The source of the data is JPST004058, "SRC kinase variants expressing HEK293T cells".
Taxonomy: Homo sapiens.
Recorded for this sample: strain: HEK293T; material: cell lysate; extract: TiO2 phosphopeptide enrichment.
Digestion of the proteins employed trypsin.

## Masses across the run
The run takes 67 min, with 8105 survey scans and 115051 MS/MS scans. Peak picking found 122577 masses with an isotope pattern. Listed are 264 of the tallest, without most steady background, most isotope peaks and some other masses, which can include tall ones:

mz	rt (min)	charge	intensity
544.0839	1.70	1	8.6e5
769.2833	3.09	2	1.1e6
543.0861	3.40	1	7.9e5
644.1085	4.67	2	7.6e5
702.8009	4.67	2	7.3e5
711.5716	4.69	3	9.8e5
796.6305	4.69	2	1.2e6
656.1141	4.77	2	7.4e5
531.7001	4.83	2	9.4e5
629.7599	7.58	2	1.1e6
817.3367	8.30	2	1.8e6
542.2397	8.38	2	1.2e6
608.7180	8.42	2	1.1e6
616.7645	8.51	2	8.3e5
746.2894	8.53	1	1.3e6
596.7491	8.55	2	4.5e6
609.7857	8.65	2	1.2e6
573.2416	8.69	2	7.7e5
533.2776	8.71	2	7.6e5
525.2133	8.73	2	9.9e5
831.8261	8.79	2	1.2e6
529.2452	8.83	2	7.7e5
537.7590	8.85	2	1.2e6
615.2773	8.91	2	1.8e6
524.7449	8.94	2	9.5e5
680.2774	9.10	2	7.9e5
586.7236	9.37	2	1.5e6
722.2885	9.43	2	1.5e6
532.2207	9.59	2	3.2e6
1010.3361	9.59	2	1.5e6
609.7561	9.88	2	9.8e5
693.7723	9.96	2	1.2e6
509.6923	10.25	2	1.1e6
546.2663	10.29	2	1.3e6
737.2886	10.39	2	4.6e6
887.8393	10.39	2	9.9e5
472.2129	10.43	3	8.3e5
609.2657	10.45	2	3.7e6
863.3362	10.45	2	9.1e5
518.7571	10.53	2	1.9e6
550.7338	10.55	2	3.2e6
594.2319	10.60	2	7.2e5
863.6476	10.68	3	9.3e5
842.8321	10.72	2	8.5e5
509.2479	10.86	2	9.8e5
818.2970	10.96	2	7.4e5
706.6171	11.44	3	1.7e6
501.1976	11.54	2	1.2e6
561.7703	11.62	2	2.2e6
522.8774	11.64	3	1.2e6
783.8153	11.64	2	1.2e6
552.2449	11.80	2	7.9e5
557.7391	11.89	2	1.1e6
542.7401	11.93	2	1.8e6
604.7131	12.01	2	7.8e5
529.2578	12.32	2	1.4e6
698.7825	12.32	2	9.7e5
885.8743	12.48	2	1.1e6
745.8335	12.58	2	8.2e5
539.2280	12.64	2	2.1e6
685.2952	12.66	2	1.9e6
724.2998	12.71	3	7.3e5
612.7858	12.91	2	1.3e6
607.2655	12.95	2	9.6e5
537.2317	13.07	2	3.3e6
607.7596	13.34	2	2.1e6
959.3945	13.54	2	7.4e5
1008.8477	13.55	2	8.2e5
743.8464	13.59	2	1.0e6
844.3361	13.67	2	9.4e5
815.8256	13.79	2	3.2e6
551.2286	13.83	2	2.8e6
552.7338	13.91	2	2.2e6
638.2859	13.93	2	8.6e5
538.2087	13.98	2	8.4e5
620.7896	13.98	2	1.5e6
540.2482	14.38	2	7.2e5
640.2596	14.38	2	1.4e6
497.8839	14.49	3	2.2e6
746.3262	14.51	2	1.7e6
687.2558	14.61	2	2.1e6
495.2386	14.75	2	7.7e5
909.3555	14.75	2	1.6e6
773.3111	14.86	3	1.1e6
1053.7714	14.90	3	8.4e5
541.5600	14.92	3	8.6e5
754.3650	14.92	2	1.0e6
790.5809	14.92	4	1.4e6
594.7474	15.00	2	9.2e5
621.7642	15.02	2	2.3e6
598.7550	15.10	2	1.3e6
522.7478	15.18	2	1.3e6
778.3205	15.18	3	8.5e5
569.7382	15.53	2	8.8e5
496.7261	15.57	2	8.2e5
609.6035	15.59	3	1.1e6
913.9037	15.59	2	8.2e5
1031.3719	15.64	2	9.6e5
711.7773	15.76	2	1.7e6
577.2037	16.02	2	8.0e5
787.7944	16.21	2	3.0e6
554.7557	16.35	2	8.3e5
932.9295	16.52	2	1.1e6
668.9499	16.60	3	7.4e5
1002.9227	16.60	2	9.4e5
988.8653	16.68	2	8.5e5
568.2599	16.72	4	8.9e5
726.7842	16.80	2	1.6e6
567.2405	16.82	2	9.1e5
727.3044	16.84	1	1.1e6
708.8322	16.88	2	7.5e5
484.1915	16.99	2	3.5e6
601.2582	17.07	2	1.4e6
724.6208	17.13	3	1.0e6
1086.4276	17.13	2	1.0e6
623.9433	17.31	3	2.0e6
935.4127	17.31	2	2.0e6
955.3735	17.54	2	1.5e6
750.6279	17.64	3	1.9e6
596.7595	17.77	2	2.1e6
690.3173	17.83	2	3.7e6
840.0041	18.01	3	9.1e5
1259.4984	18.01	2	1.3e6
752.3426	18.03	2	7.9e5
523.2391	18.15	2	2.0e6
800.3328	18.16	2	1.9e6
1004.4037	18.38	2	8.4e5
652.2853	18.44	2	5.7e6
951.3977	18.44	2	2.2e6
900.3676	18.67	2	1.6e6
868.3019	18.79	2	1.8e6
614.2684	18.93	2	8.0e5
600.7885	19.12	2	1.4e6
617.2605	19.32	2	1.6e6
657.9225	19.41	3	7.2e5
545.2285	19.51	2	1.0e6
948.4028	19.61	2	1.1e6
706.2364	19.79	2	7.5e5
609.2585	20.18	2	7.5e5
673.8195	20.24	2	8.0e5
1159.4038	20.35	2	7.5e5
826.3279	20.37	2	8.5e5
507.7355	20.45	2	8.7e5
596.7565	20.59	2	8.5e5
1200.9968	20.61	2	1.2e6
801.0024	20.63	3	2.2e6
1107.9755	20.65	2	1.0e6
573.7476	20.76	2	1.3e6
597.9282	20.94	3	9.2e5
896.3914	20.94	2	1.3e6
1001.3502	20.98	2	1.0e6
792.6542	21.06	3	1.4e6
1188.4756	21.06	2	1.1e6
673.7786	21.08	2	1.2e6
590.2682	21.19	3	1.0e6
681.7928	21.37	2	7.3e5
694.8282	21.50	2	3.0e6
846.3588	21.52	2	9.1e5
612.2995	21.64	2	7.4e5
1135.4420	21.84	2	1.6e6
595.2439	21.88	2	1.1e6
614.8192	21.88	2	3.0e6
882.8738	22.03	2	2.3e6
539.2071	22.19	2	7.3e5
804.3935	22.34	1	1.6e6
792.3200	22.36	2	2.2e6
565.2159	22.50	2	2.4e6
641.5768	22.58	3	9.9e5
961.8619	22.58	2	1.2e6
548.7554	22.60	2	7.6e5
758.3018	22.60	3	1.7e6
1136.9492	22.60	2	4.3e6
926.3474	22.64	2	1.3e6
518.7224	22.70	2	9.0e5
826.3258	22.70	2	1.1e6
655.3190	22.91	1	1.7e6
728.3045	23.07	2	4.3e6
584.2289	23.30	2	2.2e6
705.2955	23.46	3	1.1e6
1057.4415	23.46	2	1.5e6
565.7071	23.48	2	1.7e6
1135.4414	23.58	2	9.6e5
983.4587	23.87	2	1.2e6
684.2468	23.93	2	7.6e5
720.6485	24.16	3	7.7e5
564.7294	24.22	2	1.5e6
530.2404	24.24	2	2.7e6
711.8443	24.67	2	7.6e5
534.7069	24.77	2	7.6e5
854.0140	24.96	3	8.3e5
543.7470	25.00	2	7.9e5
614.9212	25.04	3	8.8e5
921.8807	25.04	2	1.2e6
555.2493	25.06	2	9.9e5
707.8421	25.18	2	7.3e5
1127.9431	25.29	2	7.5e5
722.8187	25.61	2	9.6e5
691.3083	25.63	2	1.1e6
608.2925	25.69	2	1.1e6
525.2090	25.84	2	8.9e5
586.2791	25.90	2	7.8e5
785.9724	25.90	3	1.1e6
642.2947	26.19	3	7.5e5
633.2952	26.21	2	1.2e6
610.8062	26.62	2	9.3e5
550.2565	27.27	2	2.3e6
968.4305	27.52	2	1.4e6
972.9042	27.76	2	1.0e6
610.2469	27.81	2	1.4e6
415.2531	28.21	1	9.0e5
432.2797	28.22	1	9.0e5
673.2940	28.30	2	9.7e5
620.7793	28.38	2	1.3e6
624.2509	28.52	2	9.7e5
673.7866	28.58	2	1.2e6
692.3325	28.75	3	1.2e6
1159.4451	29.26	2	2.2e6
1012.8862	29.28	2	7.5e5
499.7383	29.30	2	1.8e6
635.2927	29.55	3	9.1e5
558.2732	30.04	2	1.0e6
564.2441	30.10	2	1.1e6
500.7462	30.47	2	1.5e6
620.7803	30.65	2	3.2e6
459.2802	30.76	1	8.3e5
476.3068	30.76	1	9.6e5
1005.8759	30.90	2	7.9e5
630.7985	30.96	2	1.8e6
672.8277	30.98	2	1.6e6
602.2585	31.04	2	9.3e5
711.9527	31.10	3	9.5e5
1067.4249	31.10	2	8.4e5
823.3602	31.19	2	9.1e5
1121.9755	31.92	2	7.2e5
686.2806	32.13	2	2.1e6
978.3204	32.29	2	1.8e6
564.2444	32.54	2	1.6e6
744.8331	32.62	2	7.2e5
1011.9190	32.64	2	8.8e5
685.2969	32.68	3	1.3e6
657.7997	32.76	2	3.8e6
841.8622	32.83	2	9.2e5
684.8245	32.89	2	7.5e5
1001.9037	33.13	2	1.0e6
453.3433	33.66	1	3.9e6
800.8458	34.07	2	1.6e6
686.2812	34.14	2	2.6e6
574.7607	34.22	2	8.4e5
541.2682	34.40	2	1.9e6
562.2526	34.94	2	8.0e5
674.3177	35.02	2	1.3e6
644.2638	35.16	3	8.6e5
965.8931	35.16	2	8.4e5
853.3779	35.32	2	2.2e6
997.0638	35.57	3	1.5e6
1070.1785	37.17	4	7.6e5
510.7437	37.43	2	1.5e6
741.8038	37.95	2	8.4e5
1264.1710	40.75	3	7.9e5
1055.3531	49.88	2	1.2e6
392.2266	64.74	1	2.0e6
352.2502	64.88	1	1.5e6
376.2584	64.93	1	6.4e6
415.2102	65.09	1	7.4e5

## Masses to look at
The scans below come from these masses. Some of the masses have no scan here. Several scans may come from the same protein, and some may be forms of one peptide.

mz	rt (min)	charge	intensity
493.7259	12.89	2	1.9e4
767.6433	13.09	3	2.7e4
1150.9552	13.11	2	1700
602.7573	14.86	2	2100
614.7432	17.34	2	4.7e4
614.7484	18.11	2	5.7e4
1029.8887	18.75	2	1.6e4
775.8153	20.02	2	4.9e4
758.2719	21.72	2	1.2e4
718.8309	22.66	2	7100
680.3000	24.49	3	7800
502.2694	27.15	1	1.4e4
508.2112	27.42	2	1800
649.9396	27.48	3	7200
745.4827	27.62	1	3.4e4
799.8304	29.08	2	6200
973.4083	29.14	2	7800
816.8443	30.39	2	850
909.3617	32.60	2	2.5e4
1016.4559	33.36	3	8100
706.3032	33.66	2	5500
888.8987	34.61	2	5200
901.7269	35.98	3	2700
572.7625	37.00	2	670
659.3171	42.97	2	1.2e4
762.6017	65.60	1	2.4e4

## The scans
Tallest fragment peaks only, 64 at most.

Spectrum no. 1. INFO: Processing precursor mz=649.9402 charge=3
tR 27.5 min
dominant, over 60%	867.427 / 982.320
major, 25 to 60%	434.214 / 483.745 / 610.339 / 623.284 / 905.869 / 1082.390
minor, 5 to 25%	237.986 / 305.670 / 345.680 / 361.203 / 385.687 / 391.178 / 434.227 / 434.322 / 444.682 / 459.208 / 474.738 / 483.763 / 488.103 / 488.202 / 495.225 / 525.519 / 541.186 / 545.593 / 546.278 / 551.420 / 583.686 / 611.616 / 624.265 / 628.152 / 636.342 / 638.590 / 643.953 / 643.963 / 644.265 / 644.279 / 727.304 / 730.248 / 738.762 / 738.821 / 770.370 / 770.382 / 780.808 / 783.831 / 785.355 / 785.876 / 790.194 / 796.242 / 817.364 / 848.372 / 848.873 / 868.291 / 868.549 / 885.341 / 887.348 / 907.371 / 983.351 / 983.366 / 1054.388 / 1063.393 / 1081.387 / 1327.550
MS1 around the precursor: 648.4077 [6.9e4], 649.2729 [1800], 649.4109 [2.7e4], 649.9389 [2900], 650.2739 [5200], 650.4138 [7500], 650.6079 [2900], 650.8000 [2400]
Matches: {"HDEIEY(ph)DVPC(cam)HLQGR": "99%"}
Protein: Headcase protein homolog (HECA, Q9UBI9)
Labelled peaks:
m/z 867.43: y7
m/z 982.32: b7
m/z 434.21: y7++
m/z 610.34: y5
m/z 483.75: y8++
m/z 905.87: y14++
m/z 624.27: b5
m/z 644.27: p-NH3+++
m/z 848.87: y13++ iso1
m/z 488.10: int(EY(ph)D)
m/z 783.83: y12++
m/z 1081.39: b8
m/z 727.30: y11++
m/z 1063.39: b8-H2O
m/z 305.67: y5++
m/z 385.69: y6++
m/z 848.37: y13++
m/z 495.23: b4
m/z 887.35: b14++
m/z 770.37: y6

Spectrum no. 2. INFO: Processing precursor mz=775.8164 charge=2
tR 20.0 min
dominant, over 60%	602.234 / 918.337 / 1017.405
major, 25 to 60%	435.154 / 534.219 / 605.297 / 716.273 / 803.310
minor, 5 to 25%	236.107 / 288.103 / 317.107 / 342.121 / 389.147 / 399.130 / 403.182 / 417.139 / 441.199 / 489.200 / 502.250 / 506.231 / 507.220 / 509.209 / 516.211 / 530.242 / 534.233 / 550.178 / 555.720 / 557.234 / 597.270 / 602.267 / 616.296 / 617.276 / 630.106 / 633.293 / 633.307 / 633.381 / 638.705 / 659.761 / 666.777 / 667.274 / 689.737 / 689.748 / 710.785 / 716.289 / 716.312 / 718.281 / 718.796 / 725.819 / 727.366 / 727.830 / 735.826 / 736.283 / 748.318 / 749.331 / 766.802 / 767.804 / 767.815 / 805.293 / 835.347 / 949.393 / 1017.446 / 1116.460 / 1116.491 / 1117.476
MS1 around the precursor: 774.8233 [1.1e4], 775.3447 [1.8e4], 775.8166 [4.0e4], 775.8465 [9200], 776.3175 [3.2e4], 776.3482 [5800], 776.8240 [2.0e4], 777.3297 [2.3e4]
Matches: {"MSSEVVDSNPY(ph)SR": "99%"}
Protein: Ubiquitin-like modifier-activating enzyme 5 (UBA5, Q9GZZ9)
Labelled peaks:
m/z 602.23: y4
m/z 1017.41: y8
m/z 918.34: y7
m/z 803.31: y6
m/z 435.15: b4
m/z 534.22: b5
m/z 716.27: y5
m/z 605.30: a6
m/z 667.27: y11++ iso1
m/z 633.29: b6
m/z 1116.46: y9
m/z 403.18: int(SSEV)
m/z 666.78: y11++
m/z 506.23: a5
m/z 748.32: b7
m/z 949.39: b9
m/z 766.80: p-H2O++
m/z 516.21: b5-H2O
m/z 417.14: b4-H2O
m/z 835.35: b8
m/z 509.21: y8++
m/z 288.10: b3-H2O
m/z 317.11: int(DSN)

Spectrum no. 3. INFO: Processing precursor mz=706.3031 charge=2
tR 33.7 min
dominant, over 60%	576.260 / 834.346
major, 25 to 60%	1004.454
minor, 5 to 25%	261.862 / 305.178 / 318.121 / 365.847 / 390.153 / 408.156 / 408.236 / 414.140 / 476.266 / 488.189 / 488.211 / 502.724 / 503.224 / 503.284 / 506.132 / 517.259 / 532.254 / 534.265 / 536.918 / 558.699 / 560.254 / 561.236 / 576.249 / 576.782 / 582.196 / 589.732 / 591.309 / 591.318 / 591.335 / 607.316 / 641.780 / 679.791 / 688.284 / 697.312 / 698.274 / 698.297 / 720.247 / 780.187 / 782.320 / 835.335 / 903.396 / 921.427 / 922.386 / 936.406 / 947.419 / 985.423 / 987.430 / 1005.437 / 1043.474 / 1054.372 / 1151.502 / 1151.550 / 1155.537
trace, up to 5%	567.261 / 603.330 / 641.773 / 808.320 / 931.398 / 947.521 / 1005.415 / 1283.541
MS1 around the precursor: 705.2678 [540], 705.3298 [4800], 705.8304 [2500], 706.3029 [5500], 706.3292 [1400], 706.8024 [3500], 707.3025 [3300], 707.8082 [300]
Matches: {"EMFGLY(ph)GQTTGK": "99%"}
Protein: Small COPII coat GTPase SAR1B (SAR1B, Q9Y6B6)
Labelled peaks:
m/z 576.26: y10++
m/z 834.35: y7
m/z 1004.45: y9
m/z 408.16: b3
m/z 591.31: y6
m/z 503.22: y9++ iso1
m/z 502.72: y9++
m/z 390.15: b3-H2O
m/z 1151.50: y10
m/z 517.26: y5-NH3
m/z 305.18: y3
m/z 560.25: b5-H2O
m/z 987.43: y9-NH3
m/z 641.78: y11++
m/z 414.14: int(GLY(ph))
m/z 947.42: y8
m/z 567.26: y10-H2O++

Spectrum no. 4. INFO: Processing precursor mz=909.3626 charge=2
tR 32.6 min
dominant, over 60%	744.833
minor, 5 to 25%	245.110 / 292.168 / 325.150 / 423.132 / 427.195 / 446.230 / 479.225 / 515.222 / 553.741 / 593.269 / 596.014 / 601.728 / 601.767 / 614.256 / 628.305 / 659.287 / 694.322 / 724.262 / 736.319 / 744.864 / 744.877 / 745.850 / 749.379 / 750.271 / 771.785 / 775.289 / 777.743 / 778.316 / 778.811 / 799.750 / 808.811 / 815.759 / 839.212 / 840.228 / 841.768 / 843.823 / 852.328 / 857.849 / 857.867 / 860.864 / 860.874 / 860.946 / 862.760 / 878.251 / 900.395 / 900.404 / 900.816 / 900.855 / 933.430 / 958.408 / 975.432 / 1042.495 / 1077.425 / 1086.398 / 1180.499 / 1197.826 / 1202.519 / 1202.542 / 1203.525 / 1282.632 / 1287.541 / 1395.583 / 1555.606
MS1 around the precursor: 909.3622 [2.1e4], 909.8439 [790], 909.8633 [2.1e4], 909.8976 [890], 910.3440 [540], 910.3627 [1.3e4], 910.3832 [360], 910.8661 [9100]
Matches: {"DFC(cam)SQSC(cam)LSTY(ph)ELK": "90%"}
Protein: Zinc finger MYM-type protein 4 (ZMYM4, Q5VZL5)
Labelled peaks:
m/z 778.81: y12++ iso1
m/z 900.86: p-NH3++
m/z 778.32: y12++
m/z 1180.50: y9
m/z 1395.58: y11
m/z 423.13: b3
m/z 1555.61: y12
m/z 614.26: y4-H2O
m/z 933.43: y7

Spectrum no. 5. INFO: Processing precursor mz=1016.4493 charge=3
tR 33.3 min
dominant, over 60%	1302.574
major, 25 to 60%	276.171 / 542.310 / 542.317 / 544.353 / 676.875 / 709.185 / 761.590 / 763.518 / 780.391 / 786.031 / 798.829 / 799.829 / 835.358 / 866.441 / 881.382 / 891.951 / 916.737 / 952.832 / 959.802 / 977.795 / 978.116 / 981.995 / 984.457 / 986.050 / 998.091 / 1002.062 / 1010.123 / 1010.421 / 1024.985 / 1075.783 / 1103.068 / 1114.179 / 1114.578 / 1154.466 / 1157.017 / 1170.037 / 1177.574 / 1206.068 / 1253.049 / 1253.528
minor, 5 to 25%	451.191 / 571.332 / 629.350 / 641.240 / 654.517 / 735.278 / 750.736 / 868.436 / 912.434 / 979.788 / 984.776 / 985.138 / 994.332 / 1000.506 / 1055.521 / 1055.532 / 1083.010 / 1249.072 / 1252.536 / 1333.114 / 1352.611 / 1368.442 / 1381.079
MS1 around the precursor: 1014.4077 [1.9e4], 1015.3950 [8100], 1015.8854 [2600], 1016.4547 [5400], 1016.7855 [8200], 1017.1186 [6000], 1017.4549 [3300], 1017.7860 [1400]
Matches: no reliable match

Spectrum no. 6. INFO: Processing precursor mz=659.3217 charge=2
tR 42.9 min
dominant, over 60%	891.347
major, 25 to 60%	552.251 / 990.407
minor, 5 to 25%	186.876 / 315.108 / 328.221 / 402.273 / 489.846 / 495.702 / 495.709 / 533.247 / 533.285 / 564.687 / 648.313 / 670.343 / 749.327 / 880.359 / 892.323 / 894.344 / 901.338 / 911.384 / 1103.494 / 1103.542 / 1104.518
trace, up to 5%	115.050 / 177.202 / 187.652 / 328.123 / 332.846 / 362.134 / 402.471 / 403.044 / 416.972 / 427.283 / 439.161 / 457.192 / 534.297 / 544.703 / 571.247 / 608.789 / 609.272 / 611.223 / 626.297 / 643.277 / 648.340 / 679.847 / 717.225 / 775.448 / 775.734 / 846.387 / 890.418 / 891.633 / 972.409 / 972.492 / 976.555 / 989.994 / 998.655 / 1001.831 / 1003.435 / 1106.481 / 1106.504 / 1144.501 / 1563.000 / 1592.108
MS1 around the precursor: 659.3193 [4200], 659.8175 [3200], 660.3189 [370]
Matches: {"TLLVY(ph)DMNLR": "99%"}
Protein: THO complex subunit 7 (THOC7, Q6I9Y2)
Labelled peaks:
m/z 891.35: y6
m/z 552.25: y8++
m/z 990.41: y7
m/z 1103.49: y8
m/z 533.29: y4
m/z 328.22: b3
m/z 648.31: y5
m/z 495.71: y7++
m/z 972.41: y7-H2O
m/z 608.79: y9++

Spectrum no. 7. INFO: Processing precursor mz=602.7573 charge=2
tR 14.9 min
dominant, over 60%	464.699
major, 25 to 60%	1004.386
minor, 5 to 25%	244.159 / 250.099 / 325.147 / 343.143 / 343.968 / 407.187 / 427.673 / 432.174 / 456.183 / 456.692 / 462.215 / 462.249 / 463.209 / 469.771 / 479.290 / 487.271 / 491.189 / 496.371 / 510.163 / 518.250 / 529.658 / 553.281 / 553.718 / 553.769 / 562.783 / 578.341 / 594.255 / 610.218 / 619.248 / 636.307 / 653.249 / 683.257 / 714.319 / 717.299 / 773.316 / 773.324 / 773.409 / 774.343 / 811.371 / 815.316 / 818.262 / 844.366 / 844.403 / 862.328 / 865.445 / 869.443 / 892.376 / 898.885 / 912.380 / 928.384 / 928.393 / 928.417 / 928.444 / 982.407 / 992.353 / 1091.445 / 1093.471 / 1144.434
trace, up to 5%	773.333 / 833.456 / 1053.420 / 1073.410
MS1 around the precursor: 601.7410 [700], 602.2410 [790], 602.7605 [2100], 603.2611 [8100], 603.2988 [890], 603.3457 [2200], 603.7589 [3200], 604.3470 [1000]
Matches: {"ISC(cam)AGPQTY(ph)K": "99%"}
Protein: Zinc finger RNA-binding protein (ZFR, Q96KR1)
Labelled peaks:
m/z 1004.39: y8
m/z 773.32: y6
m/z 553.77: p-H3PO4++
m/z 594.26: p-NH3++
m/z 343.14: b3-H2O
m/z 844.37: y7
m/z 714.32: b7
m/z 491.19: y3
m/z 619.25: y4
m/z 1073.41: y9-H2O

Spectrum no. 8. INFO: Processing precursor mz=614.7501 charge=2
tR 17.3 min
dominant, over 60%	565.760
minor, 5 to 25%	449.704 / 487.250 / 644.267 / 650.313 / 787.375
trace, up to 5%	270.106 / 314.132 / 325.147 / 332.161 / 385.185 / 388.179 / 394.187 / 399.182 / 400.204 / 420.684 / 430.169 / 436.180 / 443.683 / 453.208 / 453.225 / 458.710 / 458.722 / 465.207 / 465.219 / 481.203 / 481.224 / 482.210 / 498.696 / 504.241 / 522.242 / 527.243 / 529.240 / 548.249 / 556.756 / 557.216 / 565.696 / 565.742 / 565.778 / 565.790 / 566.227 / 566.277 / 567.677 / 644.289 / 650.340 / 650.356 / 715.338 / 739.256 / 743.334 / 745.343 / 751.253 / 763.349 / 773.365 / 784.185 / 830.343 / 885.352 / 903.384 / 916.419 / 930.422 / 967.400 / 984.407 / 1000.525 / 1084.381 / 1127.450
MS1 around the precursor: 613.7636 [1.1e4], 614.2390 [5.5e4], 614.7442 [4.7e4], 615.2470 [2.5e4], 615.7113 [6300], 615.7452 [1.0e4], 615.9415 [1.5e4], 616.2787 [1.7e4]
Matches: {"DVEHYVGS(ph)DK": "99%"}
Protein: Histone lysine demethylase PHF8 (PHF8, Q9UPP1)
Labelled peaks:
m/z 565.76: p-H3PO4++
m/z 650.31: y6-H3PO4
m/z 644.27: b5
m/z 787.38: y7-H3PO4
m/z 487.25: y5-H3PO4
m/z 388.18: y4-H3PO4
m/z 458.71: y8-H3PO4++
m/z 916.42: y8-H3PO4
m/z 984.41: b9-H3PO4
m/z 394.19: y7-H3PO4++
m/z 715.34: a6
m/z 885.35: y7
m/z 529.24: int(VEHY)
m/z 498.70: y8-H2O++
m/z 743.33: b6
m/z 453.21: a4
m/z 481.20: b4
m/z 430.17: int(EHY)

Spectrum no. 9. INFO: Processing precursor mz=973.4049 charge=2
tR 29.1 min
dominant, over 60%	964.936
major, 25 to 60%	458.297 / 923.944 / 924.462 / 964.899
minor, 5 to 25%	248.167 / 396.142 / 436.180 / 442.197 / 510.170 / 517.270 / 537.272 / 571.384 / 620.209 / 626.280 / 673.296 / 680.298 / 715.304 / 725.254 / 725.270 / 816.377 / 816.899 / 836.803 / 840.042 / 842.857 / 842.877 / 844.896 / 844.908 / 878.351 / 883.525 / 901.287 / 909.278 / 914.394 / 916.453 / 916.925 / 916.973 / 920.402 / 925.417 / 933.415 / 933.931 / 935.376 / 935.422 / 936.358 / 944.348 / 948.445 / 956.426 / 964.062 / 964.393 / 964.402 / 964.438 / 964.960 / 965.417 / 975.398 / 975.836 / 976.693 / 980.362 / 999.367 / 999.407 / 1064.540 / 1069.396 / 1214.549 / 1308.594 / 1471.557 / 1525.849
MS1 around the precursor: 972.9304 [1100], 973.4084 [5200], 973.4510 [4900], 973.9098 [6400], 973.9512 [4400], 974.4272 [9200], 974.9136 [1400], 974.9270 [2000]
Matches: {"DFC(cam)SQSC(cam)LSTY(ph)ELKK": "80%"}
Protein: Zinc finger MYM-type protein 4 (ZMYM4, Q5VZL5), if the peptide is right
Labelled peaks:
m/z 964.90: p-NH3++
m/z 980.36: b8-H2O
m/z 510.17: b4
m/z 1308.59: y10
m/z 948.45: y7
m/z 964.40: p-H2O++
m/z 725.25: b6
m/z 620.21: b5-H2O

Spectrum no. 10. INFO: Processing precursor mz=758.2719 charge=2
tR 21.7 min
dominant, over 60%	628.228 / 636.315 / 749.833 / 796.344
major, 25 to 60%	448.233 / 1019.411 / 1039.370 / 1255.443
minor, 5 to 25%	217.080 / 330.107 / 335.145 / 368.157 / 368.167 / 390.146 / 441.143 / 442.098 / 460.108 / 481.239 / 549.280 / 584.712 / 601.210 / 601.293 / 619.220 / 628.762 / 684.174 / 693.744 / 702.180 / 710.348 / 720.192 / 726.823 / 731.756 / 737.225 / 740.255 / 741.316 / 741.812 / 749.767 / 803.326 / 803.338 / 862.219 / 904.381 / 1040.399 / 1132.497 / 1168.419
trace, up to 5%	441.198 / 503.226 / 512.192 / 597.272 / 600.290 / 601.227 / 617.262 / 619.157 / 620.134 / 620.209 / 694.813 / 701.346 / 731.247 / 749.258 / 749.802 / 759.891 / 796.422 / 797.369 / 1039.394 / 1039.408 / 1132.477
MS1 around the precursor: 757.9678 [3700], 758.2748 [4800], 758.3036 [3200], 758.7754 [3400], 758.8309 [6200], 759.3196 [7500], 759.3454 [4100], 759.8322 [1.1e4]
Matches: {"EMSEY(ph)C(cam)STLC(cam)R": "99%"}
Protein: Caspase-2 (CASP2, P42575)
Labelled peaks:
m/z 628.23: y9++
m/z 636.32: y5
m/z 796.34: y6
m/z 1039.37: y7
m/z 448.23: y3
m/z 1255.44: y9
m/z 702.18: b5-H2O
m/z 549.28: y4
m/z 460.11: int(SEY(ph))
m/z 584.71: y8++
m/z 335.15: y2
m/z 330.11: b3-H2O
m/z 693.74: y10++
m/z 1168.42: y8
m/z 862.22: b6-H2O
m/z 720.19: b5
m/z 619.22: y9-H2O++
m/z 442.10: int(SEY(ph)-H2O)
m/z 217.08: int(SE)
m/z 749.26: p-H2O++

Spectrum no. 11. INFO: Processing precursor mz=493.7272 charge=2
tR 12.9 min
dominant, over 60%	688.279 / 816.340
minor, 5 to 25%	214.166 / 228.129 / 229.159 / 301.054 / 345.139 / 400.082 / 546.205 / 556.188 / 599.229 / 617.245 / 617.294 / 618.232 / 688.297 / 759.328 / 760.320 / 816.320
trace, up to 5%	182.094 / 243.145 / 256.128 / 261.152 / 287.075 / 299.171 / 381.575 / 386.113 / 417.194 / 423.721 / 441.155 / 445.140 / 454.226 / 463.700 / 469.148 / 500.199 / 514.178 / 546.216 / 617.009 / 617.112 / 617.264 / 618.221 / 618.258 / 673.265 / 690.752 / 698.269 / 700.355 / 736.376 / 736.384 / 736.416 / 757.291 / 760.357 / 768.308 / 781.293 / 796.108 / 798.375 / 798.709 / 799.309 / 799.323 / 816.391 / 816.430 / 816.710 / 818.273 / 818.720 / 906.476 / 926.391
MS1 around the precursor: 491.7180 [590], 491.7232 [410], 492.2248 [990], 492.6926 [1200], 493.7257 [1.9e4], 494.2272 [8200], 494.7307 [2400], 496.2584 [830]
Matches: {"AVGAAAY(ph)GAR": "99%"}
Protein: Headcase protein homolog (HECA, Q9UBI9)
Labelled peaks:
m/z 816.34: y8
m/z 688.28: y6
m/z 617.25: y5
m/z 546.21: y4
m/z 759.33: y7
m/z 299.17: b4
m/z 386.11: int(AAY(ph))
m/z 799.31: y8-NH3

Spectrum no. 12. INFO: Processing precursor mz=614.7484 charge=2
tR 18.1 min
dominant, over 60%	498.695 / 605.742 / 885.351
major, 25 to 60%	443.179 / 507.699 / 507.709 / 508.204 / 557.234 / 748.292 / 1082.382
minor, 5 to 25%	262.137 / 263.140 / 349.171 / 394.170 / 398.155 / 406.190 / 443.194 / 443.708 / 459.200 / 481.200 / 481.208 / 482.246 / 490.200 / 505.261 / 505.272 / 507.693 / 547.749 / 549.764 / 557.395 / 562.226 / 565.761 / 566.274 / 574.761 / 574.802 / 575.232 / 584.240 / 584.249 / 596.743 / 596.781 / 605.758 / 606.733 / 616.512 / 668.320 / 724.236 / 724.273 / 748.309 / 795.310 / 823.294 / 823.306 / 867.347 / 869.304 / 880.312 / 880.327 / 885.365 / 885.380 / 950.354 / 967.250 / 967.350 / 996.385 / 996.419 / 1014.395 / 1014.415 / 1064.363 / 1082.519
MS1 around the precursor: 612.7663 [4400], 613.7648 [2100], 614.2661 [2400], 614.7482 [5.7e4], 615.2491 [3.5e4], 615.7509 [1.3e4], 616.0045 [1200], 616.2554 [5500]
Matches: {"DVEHY(ph)VGSDK": "99%"}
Protein: Histone lysine demethylase PHF8 (PHF8, Q9UPP1)
Labelled peaks:
m/z 605.74: p-H2O++
m/z 498.70: y8-H2O++
m/z 885.35: y7
m/z 748.29: y6
m/z 557.23: y9++
m/z 443.18: y7++
m/z 1082.38: b9
m/z 508.20: y8++ iso1
m/z 507.70: y8++
m/z 1014.40: y8
m/z 724.24: b5
m/z 406.19: y4
m/z 823.31: b6
m/z 505.26: y5
m/z 349.17: y3
m/z 481.21: b4
m/z 1064.36: b9-H2O
m/z 996.39: y8-H2O
m/z 565.76: p-H3PO4++
m/z 262.14: y2
m/z 795.31: a6
m/z 967.35: b8
m/z 867.35: y7-H2O
m/z 880.33: b7

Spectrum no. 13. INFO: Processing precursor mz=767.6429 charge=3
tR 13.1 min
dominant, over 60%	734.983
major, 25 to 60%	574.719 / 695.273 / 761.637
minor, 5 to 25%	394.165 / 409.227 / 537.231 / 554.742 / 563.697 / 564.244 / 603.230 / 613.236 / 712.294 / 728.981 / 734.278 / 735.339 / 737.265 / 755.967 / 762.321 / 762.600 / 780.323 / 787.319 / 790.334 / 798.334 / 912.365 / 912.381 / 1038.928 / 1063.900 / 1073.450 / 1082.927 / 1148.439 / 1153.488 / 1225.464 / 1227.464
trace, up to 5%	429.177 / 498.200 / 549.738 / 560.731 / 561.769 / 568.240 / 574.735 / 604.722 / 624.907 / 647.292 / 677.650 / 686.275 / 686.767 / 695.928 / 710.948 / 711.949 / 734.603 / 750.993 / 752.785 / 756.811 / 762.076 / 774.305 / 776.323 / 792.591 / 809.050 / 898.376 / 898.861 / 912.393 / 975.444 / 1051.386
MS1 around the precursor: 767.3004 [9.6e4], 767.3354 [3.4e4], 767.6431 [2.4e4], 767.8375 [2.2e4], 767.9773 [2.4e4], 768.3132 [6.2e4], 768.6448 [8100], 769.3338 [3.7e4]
Matches: {"HSTPSNSSNPSGPPS(ph)PNS(ph)PHR": "99%"}
Protein: Serine/threonine-protein kinase MRCK beta (CDC42BPB, Q9Y5S2)
Labelled peaks:
m/z 734.98: p-H3PO4+++
m/z 761.64: p-H2O+++
m/z 574.72: y9++
m/z 695.27: y12++
m/z 1153.49: b12
m/z 409.23: y3
m/z 603.23: y10++
m/z 394.17: y6++
m/z 798.33: b8
m/z 1148.44: y9
m/z 780.32: b8-H2O
m/z 1063.90: b20++
m/z 787.32: y6
m/z 912.38: b9
m/z 790.33: y15-H3PO4++
m/z 1038.93: y19++
m/z 686.77: y12-NH3++
m/z 568.24: b12-H2O++
m/z 686.28: y12-H2O++
m/z 1051.39: y8

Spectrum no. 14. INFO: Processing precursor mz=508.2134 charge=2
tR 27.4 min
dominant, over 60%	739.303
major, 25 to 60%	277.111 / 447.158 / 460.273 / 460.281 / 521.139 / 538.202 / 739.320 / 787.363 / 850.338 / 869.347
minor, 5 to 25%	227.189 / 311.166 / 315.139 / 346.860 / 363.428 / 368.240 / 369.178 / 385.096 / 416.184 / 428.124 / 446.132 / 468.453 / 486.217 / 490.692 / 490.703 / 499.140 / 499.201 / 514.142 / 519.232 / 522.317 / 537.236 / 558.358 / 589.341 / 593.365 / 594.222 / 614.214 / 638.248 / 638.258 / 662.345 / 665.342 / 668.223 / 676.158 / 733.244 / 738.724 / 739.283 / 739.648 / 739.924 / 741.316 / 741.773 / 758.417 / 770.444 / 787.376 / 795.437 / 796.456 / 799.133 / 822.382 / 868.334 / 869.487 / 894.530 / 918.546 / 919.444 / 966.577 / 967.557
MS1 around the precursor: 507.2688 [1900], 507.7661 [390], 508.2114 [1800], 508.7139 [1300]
Matches: {"FETTY(ph)FK": "95%"}
Protein: Acetyl-coenzyme A synthetase, cytoplasmic (ACSS2, Q9NR19)
Labelled peaks:
m/z 739.30: y5
m/z 850.34: y6-H2O
m/z 638.26: y4
m/z 499.20: p-H2O++
m/z 868.33: y6

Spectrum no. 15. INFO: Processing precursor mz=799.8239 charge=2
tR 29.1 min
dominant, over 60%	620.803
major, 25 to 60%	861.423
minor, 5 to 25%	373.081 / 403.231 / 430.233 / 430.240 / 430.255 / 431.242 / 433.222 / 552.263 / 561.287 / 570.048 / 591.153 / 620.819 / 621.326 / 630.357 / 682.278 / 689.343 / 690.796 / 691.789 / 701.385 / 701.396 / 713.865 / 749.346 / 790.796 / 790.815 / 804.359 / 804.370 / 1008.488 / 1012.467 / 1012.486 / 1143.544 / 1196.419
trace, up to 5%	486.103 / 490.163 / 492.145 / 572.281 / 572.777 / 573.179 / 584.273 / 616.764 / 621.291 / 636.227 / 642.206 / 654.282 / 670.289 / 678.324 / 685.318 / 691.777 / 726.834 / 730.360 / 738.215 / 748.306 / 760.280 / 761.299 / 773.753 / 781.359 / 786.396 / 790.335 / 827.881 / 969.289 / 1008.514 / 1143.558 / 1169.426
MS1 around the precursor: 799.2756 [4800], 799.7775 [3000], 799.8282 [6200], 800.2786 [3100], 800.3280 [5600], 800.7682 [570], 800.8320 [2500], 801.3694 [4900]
Matches: {"SMEY(ph)FC(cam)AQVQQK": "98%"}
Protein: Isoform 3 of CLIP-associating protein 2 (CLASP2, O75122-3)
Labelled peaks:
m/z 861.42: y7
m/z 591.15: b4
m/z 403.23: y3
m/z 630.36: y5
m/z 1008.49: y8
m/z 690.80: y10++
m/z 790.82: p-H2O++
m/z 682.28: y10-NH3++
m/z 1196.42: b9
m/z 701.40: y6
m/z 969.29: b7
m/z 738.22: b5

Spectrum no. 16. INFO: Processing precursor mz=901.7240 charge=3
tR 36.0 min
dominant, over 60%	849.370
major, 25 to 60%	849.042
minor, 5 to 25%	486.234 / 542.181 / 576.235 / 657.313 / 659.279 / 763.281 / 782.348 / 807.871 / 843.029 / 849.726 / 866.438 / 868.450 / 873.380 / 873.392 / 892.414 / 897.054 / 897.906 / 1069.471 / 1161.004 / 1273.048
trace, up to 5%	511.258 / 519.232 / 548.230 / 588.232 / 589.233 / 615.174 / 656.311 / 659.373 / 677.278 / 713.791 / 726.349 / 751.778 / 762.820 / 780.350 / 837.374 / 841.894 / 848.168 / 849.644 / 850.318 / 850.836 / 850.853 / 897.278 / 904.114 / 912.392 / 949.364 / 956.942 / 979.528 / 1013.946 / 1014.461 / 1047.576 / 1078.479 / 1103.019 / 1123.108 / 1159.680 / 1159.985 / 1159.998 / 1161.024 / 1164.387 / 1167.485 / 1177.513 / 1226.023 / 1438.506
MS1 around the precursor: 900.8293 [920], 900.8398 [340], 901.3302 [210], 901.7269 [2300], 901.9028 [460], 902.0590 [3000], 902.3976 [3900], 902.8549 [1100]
Matches: {"SAPEYEDETMTVY(ph)QIPIHSEQR": "80%"}
Protein: Zinc phosphodiesterase ELAC protein 2 (ELAC2, Q9BQ52), if the peptide is right
Labelled peaks:
m/z 866.44: y7
m/z 1069.47: y17-H2O++
m/z 1273.05: y20++
m/z 659.28: b6-H2O
m/z 548.23: b5
m/z 656.31: y5
m/z 1160.00: y18++
m/z 1078.48: y17++
m/z 1013.95: y16++
m/z 677.28: b6
m/z 979.53: y8

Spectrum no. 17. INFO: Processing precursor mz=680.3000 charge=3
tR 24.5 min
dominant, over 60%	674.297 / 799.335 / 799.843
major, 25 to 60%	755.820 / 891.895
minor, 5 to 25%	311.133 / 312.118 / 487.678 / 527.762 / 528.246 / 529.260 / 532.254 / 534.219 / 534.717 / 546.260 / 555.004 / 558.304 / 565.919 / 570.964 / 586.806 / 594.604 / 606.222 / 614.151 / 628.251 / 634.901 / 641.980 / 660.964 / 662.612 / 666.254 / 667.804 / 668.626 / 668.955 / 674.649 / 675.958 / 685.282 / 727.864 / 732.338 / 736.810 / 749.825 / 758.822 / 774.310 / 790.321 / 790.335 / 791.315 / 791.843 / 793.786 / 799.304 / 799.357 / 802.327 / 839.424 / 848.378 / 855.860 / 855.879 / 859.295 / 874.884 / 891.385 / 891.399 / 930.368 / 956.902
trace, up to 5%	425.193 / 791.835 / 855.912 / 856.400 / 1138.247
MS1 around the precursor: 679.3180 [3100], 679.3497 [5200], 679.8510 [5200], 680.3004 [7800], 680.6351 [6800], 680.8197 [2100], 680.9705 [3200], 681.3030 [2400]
Matches: {"QEALSGSLADHEY(ph)TARPN": "90%"}
Protein: Histone lysine demethylase PHF8 (PHF8, Q9UPP1)
Labelled peaks:
m/z 799.84: y14++ iso1
m/z 674.30: p-H2O+++
m/z 799.34: y14++
m/z 755.82: y13++
m/z 891.90: y16++ iso1
m/z 855.88: y15++
m/z 891.40: y16++
m/z 790.34: y14-H2O++
m/z 594.60: y16+++
m/z 311.13: b3-H2O
m/z 312.12: b3-NH3
m/z 839.42: b9-H2O
m/z 546.26: b11-H2O++
m/z 930.37: y7
m/z 534.22: y8++
m/z 558.30: y5
m/z 529.26: b5
m/z 791.84: b14++

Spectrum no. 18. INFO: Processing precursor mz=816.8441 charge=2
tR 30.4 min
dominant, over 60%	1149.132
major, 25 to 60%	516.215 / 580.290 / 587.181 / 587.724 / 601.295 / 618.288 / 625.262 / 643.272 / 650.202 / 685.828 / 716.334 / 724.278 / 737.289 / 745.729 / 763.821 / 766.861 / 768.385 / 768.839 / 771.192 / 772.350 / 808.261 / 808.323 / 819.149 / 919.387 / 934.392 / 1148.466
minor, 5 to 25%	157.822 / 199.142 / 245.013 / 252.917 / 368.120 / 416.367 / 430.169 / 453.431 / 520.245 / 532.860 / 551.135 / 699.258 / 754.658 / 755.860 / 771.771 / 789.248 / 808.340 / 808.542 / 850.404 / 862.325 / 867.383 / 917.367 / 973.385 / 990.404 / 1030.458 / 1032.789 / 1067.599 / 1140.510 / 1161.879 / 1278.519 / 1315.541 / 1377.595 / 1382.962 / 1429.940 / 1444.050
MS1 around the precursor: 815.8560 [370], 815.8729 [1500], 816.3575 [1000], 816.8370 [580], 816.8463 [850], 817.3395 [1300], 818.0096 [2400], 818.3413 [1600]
Matches: {"WNENVQYLS(ph)EDR": "90%"}
Protein: Origin recognition complex subunit 4 (ORC4, O43929)
Labelled peaks:
m/z 625.26: b5-H2O
m/z 808.32: p-NH3++
m/z 601.30: y5-H3PO4
m/z 643.27: b5
m/z 934.39: b7
m/z 430.17: b3
m/z 973.39: y7-NH3
m/z 699.26: y5
m/z 862.33: y6
m/z 917.37: b7-NH3
m/z 1030.46: b8-NH3
m/z 990.40: y7
m/z 1315.54: y10-NH3

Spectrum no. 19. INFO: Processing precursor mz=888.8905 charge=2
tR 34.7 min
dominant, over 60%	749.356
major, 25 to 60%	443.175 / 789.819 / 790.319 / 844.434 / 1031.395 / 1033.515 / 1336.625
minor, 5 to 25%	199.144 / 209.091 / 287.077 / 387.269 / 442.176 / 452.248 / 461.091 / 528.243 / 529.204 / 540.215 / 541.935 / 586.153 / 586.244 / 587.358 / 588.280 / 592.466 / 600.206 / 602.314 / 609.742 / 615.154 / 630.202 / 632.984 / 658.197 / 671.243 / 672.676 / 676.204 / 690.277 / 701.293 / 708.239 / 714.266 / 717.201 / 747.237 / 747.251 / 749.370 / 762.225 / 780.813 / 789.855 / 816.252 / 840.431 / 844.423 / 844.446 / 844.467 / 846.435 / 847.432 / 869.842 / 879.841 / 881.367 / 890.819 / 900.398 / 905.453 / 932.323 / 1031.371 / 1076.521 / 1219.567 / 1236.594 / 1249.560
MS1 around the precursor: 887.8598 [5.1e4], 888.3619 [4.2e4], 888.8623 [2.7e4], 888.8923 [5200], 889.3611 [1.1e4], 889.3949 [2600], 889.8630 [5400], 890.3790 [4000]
Matches: {"VVY(ph)SGDTMPC(cam)EALVR": "95%"}
Protein: Zinc phosphodiesterase ELAC protein 2 (ELAC2, Q9BQ52)
Labelled peaks:
m/z 844.43: y7
m/z 790.32: y13++ iso1
m/z 789.82: y13++
m/z 780.81: y13-H2O++
m/z 199.14: b2
m/z 387.27: y3
m/z 529.20: b4
m/z 1076.52: y9
m/z 587.36: y5
m/z 442.18: b3

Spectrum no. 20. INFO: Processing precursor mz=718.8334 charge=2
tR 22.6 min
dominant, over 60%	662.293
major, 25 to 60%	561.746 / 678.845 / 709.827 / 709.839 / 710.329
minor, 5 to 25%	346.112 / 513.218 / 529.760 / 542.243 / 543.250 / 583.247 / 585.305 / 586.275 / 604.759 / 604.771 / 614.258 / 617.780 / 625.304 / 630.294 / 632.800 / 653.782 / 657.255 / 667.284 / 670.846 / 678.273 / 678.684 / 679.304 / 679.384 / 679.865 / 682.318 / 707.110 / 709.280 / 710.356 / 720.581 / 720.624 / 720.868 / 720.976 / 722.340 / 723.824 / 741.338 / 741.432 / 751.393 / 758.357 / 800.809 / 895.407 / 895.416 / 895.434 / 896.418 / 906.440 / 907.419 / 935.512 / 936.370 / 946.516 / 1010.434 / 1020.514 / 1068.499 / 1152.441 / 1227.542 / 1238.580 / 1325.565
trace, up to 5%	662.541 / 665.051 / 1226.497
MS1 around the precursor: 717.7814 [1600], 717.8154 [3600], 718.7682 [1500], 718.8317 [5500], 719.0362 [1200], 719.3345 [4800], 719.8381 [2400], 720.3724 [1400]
Matches: {"IPSEDHQVLY(ph)R": "99%"}
Protein: Superkiller complex protein 3 (SKIC3, Q6PGP7)
Labelled peaks:
m/z 662.29: y10++
m/z 710.33: p-NH3++
m/z 709.83: p-H2O++
m/z 653.78: y10-NH3++
m/z 604.76: y9-H2O++
m/z 741.34: y5-NH3
m/z 1010.43: y7
m/z 906.44: b8
m/z 513.22: y3-H2O
m/z 542.24: b5
m/z 758.36: y5
m/z 679.30: b6
m/z 630.29: y4
m/z 895.42: y6
m/z 1226.50: y9

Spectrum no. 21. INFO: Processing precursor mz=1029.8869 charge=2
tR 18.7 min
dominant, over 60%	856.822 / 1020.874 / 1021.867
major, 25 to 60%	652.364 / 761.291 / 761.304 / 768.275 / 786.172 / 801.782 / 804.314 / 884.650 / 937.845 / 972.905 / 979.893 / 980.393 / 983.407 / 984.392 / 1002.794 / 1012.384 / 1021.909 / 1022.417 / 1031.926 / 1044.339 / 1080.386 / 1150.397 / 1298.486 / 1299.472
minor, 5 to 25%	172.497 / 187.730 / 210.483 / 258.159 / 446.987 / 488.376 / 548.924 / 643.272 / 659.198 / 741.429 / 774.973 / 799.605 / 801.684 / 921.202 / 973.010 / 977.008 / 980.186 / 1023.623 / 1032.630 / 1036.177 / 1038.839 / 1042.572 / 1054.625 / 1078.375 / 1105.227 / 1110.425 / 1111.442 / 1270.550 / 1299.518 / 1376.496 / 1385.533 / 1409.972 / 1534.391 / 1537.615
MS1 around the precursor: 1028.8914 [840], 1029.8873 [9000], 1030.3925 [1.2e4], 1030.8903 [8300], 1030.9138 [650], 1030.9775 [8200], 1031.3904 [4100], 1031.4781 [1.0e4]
Matches: {"WC(cam)NSGSQEEGYSQY(ph)QR": "70%", "WC(cam)NSGSQEEGYS(ph)QYQR": "15%"}
The doubt is over which residue is modified.
Protein: THO complex subunit 7 (THOC7, Q6I9Y2)
Labelled peaks under the best match:
m/z 1020.87: p-H2O++
m/z 856.82: y14++
m/z 1298.49: b11
m/z 761.30: y5
m/z 1078.38: b9
m/z 1385.53: b12
m/z 1110.43: y8

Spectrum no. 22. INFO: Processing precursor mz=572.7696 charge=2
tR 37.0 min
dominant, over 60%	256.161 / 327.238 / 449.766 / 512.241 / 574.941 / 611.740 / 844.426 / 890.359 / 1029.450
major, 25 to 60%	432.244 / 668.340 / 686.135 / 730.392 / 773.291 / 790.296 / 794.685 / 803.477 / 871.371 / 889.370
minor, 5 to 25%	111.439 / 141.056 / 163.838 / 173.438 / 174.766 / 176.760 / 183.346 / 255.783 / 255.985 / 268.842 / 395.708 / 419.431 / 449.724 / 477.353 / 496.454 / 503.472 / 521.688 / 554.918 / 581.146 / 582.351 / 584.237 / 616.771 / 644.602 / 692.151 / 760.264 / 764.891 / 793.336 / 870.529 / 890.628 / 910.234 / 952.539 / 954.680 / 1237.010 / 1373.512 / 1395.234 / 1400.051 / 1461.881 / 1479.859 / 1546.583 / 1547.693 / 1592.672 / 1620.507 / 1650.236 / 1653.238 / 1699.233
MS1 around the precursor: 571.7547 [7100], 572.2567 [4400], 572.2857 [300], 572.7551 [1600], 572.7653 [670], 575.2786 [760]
Matches: {"AALVDY(ph)LDGK": "90%"}
Protein: Superkiller complex protein 3 (SKIC3, Q6PGP7)
Labelled peaks:
m/z 256.16: b3
m/z 889.37: y7
m/z 871.37: y7-H2O
m/z 432.24: y4
m/z 790.30: y6

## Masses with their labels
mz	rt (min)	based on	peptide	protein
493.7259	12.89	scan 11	AVGAAAY(ph)GAR	HECA
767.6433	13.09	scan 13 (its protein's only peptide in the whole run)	HSTPSNSSNPSGPPS(ph)PNS(ph)PHR	CDC42BPB (rests on one peptide)
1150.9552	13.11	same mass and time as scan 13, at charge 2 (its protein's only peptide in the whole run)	HSTPSNSSNPSGPPS(ph)PNS(ph)PHR	CDC42BPB (rests on one peptide)
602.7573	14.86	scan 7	ISC(cam)AGPQTY(ph)K	ZFR
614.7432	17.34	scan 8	DVEHYVGS(ph)DK	PHF8
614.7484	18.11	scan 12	DVEHY(ph)VGSDK	PHF8
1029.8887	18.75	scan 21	WC(cam)NSGSQEEGYSQY(ph)QR (site uncertain)	THOC7
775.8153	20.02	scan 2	MSSEVVDSNPY(ph)SR	UBA5
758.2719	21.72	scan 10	EMSEY(ph)C(cam)STLC(cam)R	CASP2
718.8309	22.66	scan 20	IPSEDHQVLY(ph)R	SKIC3
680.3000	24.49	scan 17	QEALSGSLADHEY(ph)TARPN	PHF8
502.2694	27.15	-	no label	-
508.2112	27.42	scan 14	FETTY(ph)FK	ACSS2
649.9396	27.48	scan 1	HDEIEY(ph)DVPC(cam)HLQGR	HECA
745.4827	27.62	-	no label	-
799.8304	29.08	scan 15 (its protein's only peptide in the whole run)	SMEY(ph)FC(cam)AQVQQK	CLASP2 (rests on one peptide)
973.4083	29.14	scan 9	DFC(cam)SQSC(cam)LSTY(ph)ELKK (uncertain)	ZMYM4, if the peptide is right
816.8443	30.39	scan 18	WNENVQYLS(ph)EDR	ORC4
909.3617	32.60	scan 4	DFC(cam)SQSC(cam)LSTY(ph)ELK	ZMYM4
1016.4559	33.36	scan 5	no label	-
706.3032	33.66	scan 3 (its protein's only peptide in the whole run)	EMFGLY(ph)GQTTGK	SAR1B (rests on one peptide)
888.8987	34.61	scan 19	VVY(ph)SGDTMPC(cam)EALVR	ELAC2
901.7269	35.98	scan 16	SAPEYEDETMTVY(ph)QIPIHSEQR (uncertain)	ELAC2, if the peptide is right
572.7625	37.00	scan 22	AALVDY(ph)LDGK	SKIC3
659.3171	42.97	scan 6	TLLVY(ph)DMNLR	THOC7
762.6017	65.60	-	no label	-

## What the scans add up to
- Scans 1 and 11: 2 peptides of Headcase protein homolog (HECA, Q9UBI9). These scans cover residues 254-263 and 425-439 of its 543 residues.
- Scans 6 and 21: 2 peptides of THO complex subunit 7 (THOC7, Q6I9Y2). These scans cover residues 37-52 and 67-76 of its 204 residues.
- Scans 8, 12 and 17: 2 peptides of Histone lysine demethylase PHF8 (PHF8, Q9UPP1). These scans cover residues 182-191 and 978-995 of its 1060 residues.
- Scans 20 and 22: 2 peptides of Superkiller complex protein 3 (SKIC3, Q6PGP7). These scans cover residues 196-206 and 682-691 of its 1564 residues.